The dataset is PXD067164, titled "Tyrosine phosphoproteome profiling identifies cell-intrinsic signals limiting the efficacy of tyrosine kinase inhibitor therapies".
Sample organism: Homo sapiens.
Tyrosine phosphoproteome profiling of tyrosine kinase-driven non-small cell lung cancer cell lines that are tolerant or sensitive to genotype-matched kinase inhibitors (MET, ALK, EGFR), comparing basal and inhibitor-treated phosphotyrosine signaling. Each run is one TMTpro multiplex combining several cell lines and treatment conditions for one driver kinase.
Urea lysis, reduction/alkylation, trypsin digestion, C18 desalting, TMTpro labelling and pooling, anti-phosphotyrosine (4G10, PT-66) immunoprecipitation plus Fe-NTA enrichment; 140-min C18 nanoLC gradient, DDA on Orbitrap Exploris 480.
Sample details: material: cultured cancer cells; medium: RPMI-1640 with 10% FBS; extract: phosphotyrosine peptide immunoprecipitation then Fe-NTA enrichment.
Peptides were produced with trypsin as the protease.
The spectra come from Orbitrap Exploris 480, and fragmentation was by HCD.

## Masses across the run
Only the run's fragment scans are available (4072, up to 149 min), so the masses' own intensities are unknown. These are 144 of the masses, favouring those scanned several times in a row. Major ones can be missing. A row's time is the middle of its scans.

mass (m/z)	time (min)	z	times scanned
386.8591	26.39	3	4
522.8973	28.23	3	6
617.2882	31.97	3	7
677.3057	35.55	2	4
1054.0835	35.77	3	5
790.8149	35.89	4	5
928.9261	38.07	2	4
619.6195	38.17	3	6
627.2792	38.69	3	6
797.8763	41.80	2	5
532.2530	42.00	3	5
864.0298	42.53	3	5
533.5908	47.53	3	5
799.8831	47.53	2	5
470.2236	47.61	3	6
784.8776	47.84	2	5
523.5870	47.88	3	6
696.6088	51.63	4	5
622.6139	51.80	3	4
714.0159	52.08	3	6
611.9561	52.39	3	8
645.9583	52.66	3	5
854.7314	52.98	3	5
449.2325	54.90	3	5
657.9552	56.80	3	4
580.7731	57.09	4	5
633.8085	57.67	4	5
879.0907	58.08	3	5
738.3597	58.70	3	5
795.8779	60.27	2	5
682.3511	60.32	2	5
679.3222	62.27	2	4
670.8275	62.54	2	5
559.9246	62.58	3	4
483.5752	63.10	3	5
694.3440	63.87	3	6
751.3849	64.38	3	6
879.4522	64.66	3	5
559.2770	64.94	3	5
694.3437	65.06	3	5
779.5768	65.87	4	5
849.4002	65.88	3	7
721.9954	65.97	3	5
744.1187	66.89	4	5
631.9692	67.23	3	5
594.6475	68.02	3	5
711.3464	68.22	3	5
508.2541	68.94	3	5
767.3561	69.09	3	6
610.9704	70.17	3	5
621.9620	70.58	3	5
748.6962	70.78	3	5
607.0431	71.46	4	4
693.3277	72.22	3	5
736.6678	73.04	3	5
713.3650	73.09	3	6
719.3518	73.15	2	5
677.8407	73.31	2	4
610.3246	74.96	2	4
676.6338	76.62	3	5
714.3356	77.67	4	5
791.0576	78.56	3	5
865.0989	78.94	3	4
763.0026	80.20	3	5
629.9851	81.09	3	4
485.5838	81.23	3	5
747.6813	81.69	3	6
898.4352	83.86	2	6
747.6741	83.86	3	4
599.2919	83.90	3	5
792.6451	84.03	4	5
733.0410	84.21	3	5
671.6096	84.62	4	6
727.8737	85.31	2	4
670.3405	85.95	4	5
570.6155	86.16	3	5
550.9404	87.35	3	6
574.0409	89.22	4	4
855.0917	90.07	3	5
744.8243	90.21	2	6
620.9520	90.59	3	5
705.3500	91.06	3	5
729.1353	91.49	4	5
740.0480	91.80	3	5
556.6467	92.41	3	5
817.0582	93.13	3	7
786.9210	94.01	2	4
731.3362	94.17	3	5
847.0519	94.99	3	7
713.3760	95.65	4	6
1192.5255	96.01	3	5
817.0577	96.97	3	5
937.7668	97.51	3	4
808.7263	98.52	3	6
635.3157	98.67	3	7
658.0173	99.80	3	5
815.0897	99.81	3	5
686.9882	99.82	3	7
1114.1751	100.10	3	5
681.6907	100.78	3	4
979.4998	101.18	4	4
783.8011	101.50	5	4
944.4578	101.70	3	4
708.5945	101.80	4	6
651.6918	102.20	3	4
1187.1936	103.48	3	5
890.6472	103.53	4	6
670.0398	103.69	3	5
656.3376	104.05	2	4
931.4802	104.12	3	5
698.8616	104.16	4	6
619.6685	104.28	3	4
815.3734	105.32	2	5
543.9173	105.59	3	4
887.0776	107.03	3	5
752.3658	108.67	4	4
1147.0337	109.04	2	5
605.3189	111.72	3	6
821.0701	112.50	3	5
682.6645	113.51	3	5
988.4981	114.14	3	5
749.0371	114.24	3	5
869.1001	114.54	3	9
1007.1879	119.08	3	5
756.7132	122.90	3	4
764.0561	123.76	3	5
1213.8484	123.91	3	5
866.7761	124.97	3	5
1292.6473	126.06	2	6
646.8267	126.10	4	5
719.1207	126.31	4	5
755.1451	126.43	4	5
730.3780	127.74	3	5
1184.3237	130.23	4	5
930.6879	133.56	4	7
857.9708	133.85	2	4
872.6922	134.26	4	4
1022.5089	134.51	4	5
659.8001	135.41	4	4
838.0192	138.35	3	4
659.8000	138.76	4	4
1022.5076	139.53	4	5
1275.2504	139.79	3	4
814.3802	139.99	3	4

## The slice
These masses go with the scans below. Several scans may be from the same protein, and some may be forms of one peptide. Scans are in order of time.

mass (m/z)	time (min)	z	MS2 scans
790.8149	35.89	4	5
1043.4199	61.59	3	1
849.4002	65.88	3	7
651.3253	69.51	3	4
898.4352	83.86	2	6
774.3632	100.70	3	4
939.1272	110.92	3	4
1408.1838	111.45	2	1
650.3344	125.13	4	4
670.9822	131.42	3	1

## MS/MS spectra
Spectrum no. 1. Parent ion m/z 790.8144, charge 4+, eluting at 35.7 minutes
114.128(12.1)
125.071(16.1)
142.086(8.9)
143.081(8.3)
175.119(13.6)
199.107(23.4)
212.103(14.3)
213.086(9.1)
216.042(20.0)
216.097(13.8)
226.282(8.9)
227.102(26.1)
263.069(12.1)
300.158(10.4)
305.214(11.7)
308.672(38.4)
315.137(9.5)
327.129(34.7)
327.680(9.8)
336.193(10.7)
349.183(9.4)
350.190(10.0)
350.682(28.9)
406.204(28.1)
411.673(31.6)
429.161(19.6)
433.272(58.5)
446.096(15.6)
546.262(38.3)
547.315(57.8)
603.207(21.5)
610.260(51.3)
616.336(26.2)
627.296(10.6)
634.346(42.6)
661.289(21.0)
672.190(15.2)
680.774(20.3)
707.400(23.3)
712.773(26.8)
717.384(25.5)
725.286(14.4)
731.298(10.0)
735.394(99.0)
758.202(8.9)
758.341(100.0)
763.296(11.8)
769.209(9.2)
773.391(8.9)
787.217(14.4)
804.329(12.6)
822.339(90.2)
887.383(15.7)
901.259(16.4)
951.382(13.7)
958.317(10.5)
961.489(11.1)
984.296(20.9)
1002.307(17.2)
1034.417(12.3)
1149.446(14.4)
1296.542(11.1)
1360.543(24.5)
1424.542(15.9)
Annotated peaks:
758.341 y8-CH4SO
735.394 b4
822.339 y8
433.272 b1
547.315 b2
610.260 y6
634.346 b3
546.262 y6-CH4SO
327.129 int. PND
411.673 y8++
406.204 y4
712.773 y13++
616.336 b3-H2O
227.102 int. PE
717.384 b4-H2O
1360.543 y13-CH4SO
199.107 int. TP
707.400 a4
603.207 int. PNDM(ox)E
661.289 y7-CH4SO
680.774 y13-CH4SO++
216.042 imm. Y(ph)
429.161 int. PESD
1424.542 y13
887.383 y9-CH4SO
446.096 int. SDY(ph)
672.190 int. PESDY(ph)
1149.446 y11-CH4SO
725.286 y7
787.217 int. PESDY(ph)D
212.103 int. PN
216.097 int. NT
951.382 y9
175.119 y1
804.329 y8-H2O
1034.417 y10-CH4SO
263.069 int. DM(ox)
763.296 y14++
305.214 whole tag
961.489 b6
731.298 y14-CH4SO++
349.183 y3
213.086 int. PD
Suggested sequence: (tmtpro)-QNSTPESDY(ph)DNTPNDM(ox)EPDGM(ox)GSSR
Confidence in the match: 0.70
Not ruled out: (tmtpro)-QNSTPES(ph)DYDNTPNDM(ox)EPDGM(ox)GSSR (0.20); (tmtpro)-QNSTPESDYDNT(ph)PNDM(ox)EPDGM(ox)GSSR (0.10)
The doubt is over which residue is modified.

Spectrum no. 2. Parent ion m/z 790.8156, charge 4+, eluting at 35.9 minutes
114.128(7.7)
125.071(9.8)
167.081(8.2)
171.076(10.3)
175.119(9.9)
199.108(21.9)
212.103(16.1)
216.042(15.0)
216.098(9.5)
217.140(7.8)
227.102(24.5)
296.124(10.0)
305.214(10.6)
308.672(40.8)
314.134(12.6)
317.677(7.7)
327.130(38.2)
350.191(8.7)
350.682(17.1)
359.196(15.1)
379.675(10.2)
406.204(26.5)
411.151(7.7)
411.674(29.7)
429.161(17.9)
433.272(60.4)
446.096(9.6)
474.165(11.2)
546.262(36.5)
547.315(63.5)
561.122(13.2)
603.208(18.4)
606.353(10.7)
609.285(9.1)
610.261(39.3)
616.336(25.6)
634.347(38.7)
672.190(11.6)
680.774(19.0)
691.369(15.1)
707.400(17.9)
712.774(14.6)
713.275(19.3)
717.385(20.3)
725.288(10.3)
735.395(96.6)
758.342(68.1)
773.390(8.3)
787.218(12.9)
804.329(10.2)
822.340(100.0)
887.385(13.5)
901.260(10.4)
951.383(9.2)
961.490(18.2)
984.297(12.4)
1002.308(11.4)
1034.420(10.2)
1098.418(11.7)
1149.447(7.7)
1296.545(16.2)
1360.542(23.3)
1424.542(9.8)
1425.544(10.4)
Annotated peaks:
822.340 y8
735.395 b4
758.342 y8-CH4SO
547.315 b2
433.272 b1
610.261 y6
634.347 b3
327.130 int. PND
546.262 y6-CH4SO
411.674 y8++
406.204 y4
616.336 b3-H2O
227.102 int. PE
1360.542 y13-CH4SO
199.108 int. TP
717.385 b4-H2O
713.275 y13++ M+1
680.774 y13-CH4SO++
603.208 int. PNDM(ox)E
961.490 b6
429.161 int. PESD
707.400 a4
212.103 int. PN
216.042 imm. Y(ph)
712.774 y13++
887.385 y9-CH4SO
561.122 int. SDY(ph)D
787.218 int. PESDY(ph)D
314.134 int. PES
1098.418 y10
672.190 int. PESDY(ph)
474.165 int. PNDM(ox)
606.353 a3
305.214 whole tag
1425.544 y13 M+1
725.288 y7
379.675 y8-CH4SO++
1034.420 y10-CH4SO
804.329 y8-H2O
296.124 int. PES-H2O
175.119 y1
1424.542 y13
446.096 int. SDY(ph)
216.098 int. NT
951.383 y9
1149.447 y11-CH4SO
Suggested sequence: (tmtpro)-QNSTPESDY(ph)DNTPNDM(ox)EPDGM(ox)GSSR
Confidence in the match: 0.70
Not ruled out: (tmtpro)-QNSTPESDYDNT(ph)PNDM(ox)EPDGM(ox)GSSR (0.20); (tmtpro)-QNSTPES(ph)DYDNTPNDM(ox)EPDGM(ox)GSSR (0.10)
The doubt is over which residue is modified.

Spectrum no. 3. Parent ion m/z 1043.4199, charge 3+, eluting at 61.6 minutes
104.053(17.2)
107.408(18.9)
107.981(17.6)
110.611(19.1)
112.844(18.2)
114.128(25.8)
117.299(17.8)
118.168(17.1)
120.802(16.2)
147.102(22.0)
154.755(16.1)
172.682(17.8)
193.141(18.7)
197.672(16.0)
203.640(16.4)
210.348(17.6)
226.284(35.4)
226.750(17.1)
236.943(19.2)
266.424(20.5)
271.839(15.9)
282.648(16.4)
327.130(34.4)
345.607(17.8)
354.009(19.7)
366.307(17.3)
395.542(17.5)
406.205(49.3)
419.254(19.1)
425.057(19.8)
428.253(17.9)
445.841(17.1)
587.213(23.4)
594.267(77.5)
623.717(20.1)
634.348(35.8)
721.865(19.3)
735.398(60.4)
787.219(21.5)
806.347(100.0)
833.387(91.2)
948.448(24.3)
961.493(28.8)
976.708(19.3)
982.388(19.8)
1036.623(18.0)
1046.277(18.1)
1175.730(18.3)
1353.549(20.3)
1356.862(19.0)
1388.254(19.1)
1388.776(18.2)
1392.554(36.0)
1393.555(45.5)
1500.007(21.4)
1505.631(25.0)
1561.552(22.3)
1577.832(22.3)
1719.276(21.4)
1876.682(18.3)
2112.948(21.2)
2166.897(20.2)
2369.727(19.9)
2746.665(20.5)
Annotated peaks:
806.347 y8
594.267 y6
735.398 b4
406.205 y4
1393.555 y13 M+1
1392.554 y13
634.348 b3
327.130 int. PND
961.493 b6
587.213 int. PNDME
787.219 int. PESDY(ph)D
104.053 imm. M
Suggested sequence: (tmtpro)-QNSTPESDY(ph)DNTPNDMEPDGMGSSR
Confidence in the match: 0.85

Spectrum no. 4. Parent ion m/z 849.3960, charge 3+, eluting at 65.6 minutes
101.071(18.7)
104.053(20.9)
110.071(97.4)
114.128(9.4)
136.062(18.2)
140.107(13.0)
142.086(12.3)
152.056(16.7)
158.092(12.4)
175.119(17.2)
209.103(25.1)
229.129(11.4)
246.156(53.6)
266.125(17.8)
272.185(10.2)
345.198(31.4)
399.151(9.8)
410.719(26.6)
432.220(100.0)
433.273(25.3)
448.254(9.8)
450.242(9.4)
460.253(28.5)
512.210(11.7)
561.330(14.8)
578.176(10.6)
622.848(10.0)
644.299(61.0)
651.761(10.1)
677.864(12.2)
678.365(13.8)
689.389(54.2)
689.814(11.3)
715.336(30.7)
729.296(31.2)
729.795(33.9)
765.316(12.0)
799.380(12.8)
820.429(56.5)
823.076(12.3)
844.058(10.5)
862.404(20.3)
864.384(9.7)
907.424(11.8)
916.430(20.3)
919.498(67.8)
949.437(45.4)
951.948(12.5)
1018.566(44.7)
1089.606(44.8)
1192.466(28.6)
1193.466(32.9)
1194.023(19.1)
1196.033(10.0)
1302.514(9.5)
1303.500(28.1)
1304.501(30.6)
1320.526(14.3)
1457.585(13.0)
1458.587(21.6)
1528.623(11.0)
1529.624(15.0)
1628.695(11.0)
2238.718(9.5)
Annotated peaks:
432.220 y4
110.071 imm. H
919.498 b5
644.299 y6
820.429 b4
689.389 b3
246.156 y2
949.437 y9
1089.606 b7
1018.566 b6
729.795 y12++ M+1
1193.466 y10 M+1
729.296 y12++
715.336 y7
1304.501 y11-NH3 M+1
1192.466 y10
1303.500 y11-NH3
433.273 b1
209.103 int. AH
1458.587 y12 M+1
104.053 imm. M
862.404 y8
916.430 b12++
101.071 imm. Q
266.125 int. HQ
175.119 y1
1529.624 y13 M+1
561.330 b2
1320.526 y11
678.365 b9++ M+1
1457.585 y12
799.380 b10++
951.948 b13++
158.092 y1-NH3
677.864 b9++
907.424 b12-H2O++
229.129 y2-NH3
1528.623 y13
651.761 y11-H2O++
399.151 int. PDGE
1302.514 y11-H2O
Suggested sequence: (tmtpro)-QQQMVVAHQY(ph)SFAPDGEAR
Confidence in the match: 0.99

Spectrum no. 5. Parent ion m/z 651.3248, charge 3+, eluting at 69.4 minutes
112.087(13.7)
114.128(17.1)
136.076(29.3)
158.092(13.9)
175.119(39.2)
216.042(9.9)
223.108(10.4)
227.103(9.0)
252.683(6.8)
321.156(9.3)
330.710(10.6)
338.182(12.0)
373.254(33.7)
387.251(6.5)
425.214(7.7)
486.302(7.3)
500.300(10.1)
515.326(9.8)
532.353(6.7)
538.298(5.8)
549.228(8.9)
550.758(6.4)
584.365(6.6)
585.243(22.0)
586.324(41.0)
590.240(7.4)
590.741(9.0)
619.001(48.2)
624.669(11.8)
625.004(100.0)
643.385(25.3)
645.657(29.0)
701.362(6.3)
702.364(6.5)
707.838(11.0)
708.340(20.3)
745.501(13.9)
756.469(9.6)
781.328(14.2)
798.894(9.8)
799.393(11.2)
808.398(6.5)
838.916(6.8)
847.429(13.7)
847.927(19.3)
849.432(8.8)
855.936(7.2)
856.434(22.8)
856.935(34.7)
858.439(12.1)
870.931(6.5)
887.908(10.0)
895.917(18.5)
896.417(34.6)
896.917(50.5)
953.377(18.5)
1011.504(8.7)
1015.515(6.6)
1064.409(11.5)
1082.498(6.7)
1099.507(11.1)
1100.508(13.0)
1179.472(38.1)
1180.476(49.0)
Annotated peaks:
1180.476 y9 M+1
586.324 b8++
175.119 y1
1179.472 y9
136.076 imm. Y
643.385 b3-NH3
953.377 y7
781.328 y5
158.092 y1-NH3
112.087 imm. R-NH3
338.182 y2
1064.409 y8-H2O
799.393 b11-H2O++ M+1
707.838 b9++
330.710 b3++
500.300 b6++
216.042 imm. Y(ph)
798.894 b11-H2O++
515.326 b2-NH3
756.469 b4-NH3
321.156 y2-NH3
590.741 y9++ M+1
425.214 y3
590.240 y9++
532.353 b2
387.251 b4++
538.298 y4
Suggested sequence: (tmtpro)-RAQIPEGDY(ph)LSYR
Confidence in the match: 0.99

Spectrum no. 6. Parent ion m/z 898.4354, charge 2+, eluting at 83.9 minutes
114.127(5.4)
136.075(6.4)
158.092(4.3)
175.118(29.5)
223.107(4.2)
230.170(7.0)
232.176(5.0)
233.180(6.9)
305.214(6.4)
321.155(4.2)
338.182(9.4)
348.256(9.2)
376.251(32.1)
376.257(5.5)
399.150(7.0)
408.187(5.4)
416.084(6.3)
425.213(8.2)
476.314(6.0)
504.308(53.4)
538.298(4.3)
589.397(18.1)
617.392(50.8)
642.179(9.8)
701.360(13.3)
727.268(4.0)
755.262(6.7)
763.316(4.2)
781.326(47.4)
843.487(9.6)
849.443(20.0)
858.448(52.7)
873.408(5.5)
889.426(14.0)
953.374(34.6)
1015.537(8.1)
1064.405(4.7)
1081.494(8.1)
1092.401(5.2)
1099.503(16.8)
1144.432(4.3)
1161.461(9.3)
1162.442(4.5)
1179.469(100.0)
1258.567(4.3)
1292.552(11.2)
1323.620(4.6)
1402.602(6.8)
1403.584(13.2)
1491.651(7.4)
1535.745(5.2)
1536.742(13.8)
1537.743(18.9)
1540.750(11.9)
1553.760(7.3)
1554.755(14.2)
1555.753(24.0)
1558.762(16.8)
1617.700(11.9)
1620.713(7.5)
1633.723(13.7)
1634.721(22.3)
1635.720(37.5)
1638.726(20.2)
Against scan 5, this peptide measures about 156.10 Da lighter. The peaks in common include scan 5's y1, y2, y3, y4, y5, y7 and y9. Shifted by that mass: scan 5's b2 to 376.251 (b1 here).
Annotated peaks:
1179.469 y9
504.308 b2
617.392 b3
781.326 y5
953.374 y7
376.251 b1
175.118 y1
849.443 precursor-H3PO4++
589.397 a3
889.426 precursor-H2O++
1403.584 y11-NH3
1292.552 y10
642.179 int. PEGDY(ph)
843.487 b5
338.182 y2
1161.461 y9-H2O
348.256 a1
425.213 y3
1015.537 b7
399.150 int. PEGD
1402.602 y11-H2O
755.262 int. PEGDY(ph)L
136.075 imm. Y
305.214 whole tag
416.084 int. GDY(ph)
476.314 a2
408.187 y3-NH3
1064.405 y8-H2O
1162.442 y9-NH3
158.092 y1-NH3
1258.567 b8
538.298 y4
763.316 y5-H2O
321.155 y2-NH3
Suggested sequence: (tmtpro)-AQIPEGDY(ph)LSYR
Confidence in the match: 0.99

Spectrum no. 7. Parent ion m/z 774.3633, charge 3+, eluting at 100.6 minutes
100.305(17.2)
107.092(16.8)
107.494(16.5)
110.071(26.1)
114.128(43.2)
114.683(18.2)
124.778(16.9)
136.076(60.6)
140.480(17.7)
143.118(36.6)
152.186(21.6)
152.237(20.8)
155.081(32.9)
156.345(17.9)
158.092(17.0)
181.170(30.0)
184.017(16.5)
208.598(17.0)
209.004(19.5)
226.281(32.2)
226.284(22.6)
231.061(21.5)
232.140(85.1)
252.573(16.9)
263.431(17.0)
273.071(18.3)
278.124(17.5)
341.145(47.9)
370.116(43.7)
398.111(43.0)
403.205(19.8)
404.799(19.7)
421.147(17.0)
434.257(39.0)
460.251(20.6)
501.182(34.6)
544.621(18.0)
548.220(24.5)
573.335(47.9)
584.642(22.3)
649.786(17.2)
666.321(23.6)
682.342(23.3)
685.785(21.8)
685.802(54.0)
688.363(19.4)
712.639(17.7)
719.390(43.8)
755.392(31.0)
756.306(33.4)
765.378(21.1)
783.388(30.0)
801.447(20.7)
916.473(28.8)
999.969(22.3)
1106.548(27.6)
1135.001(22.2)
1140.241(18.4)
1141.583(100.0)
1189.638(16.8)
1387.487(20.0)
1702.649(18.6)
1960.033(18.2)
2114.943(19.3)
Annotated peaks:
1141.583 y10
232.140 y2
136.076 imm. Y
341.145 int. PQD
573.335 y5
719.390 b4-CH4SO
398.111 int. PGY(ph)
434.257 b1
755.392 a4
783.388 b4
916.473 y8
682.342 b3
765.378 b4-H2O
801.447 y7
460.251 y4
688.363 y6
158.092 y1-NH3
Suggested sequence: (tmtpro)-ETM(ox)TPGY(ph)PQDLDIIDGR
Confidence in the match: 0.98

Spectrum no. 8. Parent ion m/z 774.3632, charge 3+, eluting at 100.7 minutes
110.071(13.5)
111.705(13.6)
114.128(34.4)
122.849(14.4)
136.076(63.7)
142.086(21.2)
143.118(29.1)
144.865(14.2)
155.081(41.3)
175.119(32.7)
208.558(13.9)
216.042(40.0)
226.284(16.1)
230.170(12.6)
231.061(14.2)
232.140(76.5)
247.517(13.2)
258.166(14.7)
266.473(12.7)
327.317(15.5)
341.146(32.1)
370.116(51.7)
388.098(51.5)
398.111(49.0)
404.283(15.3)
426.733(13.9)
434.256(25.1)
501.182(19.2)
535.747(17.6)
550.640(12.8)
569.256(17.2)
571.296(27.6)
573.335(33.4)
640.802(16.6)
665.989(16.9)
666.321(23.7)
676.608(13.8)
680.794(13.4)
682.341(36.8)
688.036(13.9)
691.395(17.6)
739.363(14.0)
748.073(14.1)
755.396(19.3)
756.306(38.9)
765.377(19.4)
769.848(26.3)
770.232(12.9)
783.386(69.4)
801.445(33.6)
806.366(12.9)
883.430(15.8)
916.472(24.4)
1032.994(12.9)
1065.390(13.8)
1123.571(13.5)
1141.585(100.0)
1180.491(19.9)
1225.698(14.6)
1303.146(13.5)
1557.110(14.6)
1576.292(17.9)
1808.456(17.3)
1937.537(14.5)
Same precursor as scan 7 and at about the same time. Shared peaks include that scan's b1, b3, b4, y2, y5, y7, y8 and y10.
Annotated peaks:
1141.585 y10
232.140 y2
783.386 b4
136.076 imm. Y
398.111 int. PGY(ph)
216.042 imm. Y(ph)
682.341 b3
801.445 y7
573.335 y5
175.119 y1
341.146 int. PQD
571.296 y10++
769.848 y13++
434.256 b1
916.472 y8
1180.491 b7
765.377 b4-H2O
755.396 a4
569.256 int. PQDLD
1123.571 y10-H2O
Suggested sequence: (tmtpro)-ETM(ox)TPGY(ph)PQDLDIIDGR
Confidence in the match: 0.99

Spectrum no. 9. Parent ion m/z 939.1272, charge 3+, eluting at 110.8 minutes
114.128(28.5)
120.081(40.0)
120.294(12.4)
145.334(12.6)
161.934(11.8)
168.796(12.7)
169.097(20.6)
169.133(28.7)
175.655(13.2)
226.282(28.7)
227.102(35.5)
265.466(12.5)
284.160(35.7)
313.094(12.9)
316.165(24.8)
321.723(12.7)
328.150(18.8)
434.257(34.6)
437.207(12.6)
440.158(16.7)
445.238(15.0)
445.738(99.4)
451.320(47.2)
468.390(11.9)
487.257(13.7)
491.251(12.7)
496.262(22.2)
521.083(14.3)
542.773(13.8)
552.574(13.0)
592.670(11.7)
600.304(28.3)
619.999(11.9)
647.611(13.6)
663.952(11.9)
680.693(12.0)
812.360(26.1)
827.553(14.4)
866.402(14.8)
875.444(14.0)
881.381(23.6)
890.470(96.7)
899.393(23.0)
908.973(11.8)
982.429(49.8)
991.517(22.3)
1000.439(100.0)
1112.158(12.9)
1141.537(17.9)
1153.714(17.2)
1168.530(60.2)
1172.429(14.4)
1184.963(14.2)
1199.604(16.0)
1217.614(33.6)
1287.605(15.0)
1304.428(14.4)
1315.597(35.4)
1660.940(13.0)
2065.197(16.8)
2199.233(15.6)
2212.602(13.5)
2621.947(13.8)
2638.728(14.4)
Annotated peaks:
1000.439 b6
445.738 y4++
890.470 y4
1168.530 b8
982.429 b6-H2O
451.320 y1
120.081 imm. F
284.160 int. PVS
227.102 int. PE
1315.597 b9
434.257 b1
1217.614 y7
600.304 y7-H2O++
812.360 b4
316.165 int. PAF
881.381 b5-H2O
899.393 b5
991.517 y5
496.262 y5++
169.097 int. PA
328.150 int. PET
440.158 int. PY(ph)V
1199.604 y7-H2O
1287.605 a9
487.257 y5-H2O++
Suggested sequence: (tmtpro)-ESMC(cam)STPAFPVSPETPY(ph)VK(tmtpro)
Confidence in the match: 0.99

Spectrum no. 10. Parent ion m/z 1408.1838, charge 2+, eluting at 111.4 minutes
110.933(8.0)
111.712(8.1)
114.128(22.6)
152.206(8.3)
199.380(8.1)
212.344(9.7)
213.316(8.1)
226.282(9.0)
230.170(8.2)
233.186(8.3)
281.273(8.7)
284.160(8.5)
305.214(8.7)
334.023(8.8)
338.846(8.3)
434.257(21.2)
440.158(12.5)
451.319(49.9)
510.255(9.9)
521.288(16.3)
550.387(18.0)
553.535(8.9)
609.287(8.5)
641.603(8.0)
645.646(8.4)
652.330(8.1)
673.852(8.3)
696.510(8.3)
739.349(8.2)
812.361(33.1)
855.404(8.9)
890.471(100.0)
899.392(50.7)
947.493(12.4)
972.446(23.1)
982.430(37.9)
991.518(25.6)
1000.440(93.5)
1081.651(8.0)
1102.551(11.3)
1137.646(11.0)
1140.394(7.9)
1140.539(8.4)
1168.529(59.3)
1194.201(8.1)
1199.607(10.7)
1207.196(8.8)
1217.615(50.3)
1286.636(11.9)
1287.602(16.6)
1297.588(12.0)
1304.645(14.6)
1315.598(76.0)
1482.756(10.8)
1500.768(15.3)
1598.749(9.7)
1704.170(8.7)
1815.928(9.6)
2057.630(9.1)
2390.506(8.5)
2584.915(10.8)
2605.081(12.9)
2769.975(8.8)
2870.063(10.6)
The same neutral mass as scan 9, in a different charge state. The peaks in common include scan 9's b5, b6, b8, b9, y1, y4, y5 and y7.
Annotated peaks:
890.471 y4
1000.440 b6
1315.598 b9
1168.529 b8
899.392 b5
1217.615 y7
451.319 y1
982.430 b6-H2O
812.361 b4
991.518 y5
972.446 a6
434.257 b1
550.387 y2
1287.602 a9
521.288 b2
1500.768 y10
1304.645 y8
440.158 int. PY(ph)V
1297.588 b9-H2O
1286.636 y8-H2O
1102.551 y6-H2O
1482.756 y10-H2O
1199.607 y7-H2O
510.255 int. PVSPE
1598.749 b12
1815.928 y13
305.214 whole tag
284.160 int. PVS
1140.539 a8
652.330 b3
Suggested sequence: (tmtpro)-ESMC(cam)STPAFPVSPETPY(ph)VK(tmtpro)
Confidence in the match: 0.99

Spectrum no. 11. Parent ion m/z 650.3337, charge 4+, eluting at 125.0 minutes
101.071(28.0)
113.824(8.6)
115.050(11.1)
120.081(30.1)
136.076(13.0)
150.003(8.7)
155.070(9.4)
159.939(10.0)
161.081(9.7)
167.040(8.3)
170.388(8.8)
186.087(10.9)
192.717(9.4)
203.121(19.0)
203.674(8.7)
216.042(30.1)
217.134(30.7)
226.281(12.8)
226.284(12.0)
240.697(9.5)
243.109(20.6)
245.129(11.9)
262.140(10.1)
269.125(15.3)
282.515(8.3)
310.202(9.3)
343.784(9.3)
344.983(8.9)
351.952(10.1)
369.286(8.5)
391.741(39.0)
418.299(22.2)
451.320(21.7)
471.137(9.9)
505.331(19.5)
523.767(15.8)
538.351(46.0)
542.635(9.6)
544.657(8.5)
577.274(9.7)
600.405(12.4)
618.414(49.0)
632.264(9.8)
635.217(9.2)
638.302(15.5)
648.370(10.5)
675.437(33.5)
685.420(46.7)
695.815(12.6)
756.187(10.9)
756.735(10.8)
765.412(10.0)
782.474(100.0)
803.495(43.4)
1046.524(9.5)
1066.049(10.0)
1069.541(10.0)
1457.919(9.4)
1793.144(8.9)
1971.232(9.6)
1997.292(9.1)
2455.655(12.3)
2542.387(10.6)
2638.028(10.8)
Annotated peaks:
782.474 y4
618.414 b3
685.420 y3
538.351 y2
803.495 b5
391.741 y4++
675.437 b4
217.134 int. PF-CO
216.042 imm. Y(ph)
120.081 imm. F
101.071 imm. Q
418.299 b1
451.320 y1
243.109 int. GGQ
505.331 b2
136.076 imm. Y
600.405 b3-H2O
245.129 int. PF
115.050 int. GG
186.087 int. GQ
1046.524 b6
Suggested sequence: (tmtpro)-LSLGQY(ph)DNDAGGQLPFSK(tmtpro)
Confidence in the match: 0.99

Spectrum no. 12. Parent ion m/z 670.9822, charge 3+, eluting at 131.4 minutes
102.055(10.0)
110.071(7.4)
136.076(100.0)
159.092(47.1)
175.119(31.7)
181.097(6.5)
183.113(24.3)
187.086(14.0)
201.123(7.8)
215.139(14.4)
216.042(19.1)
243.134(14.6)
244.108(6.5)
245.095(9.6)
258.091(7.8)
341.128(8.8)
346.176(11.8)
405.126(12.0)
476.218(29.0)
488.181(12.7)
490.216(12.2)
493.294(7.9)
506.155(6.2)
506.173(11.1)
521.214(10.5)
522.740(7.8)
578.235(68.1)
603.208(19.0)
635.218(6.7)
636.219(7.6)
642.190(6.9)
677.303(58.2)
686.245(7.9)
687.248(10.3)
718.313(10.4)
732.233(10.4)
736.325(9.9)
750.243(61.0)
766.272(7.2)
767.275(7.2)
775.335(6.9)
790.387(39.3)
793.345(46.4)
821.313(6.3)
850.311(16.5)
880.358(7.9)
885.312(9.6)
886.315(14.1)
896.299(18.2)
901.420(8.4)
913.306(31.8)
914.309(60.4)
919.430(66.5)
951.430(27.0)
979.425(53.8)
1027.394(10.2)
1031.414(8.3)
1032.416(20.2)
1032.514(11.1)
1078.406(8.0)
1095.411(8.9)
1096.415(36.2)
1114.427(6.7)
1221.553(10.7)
Annotated peaks:
136.076 imm. Y
578.235 y5
919.430 y8
677.303 y6
979.425 b5
159.092 imm. W
793.345 b4
790.387 y7
175.119 y1
951.430 a5
216.042 imm. Y(ph)
243.134 int. IE
215.139 int. IE-CO
1032.514 y9
1221.553 b7
521.214 y4
718.313 b3-H2O
102.055 imm. E
736.325 b3
901.420 y8-H2O
493.294 b2
775.335 b4-H2O
244.108 int. GW
181.097 y3++
Suggested sequence: (tmtpro)-TSY(ph)GWIEIVGC(cam)ADR
Confidence in the match: 0.99

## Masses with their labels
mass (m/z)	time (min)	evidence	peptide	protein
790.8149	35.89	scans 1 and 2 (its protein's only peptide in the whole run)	(tmtpro)-QNSTPESDY(ph)DNTPNDM(ox)EPDGM(ox)GSSR (site uncertain)	GIT2 (rests on one peptide)
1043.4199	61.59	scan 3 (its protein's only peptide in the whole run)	(tmtpro)-QNSTPESDY(ph)DNTPNDMEPDGMGSSR	GIT2 (rests on one peptide)
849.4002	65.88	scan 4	(tmtpro)-QQQMVVAHQY(ph)SFAPDGEAR	TNS3
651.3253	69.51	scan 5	(tmtpro)-RAQIPEGDY(ph)LSYR	ERBIN
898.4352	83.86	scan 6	(tmtpro)-AQIPEGDY(ph)LSYR	ERBIN
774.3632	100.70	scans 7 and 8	(tmtpro)-ETM(ox)TPGY(ph)PQDLDIIDGR	TNS3
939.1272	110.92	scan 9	(tmtpro)-ESMC(cam)STPAFPVSPETPY(ph)VK(tmtpro)	TNS3
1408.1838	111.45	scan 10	(tmtpro)-ESMC(cam)STPAFPVSPETPY(ph)VK(tmtpro)	TNS3
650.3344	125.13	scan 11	(tmtpro)-LSLGQY(ph)DNDAGGQLPFSK(tmtpro)	TNS3
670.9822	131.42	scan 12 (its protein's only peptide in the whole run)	(tmtpro)-TSY(ph)GWIEIVGC(cam)ADR	GARS1 (rests on one peptide)

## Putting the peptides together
- Scans 4, 7, 8, 9, 10 and 11: 4 peptides of Tensin-3 (TNS3, Q68CZ2). These scans cover residues 592-610, 775-792, 817-833 and 839-857 of its 1445 residues.
- Scans 5 and 6: 2 peptides of Erbin (ERBIN, Q96RT1). These scans cover residues 1096-1108 of its 1412 residues.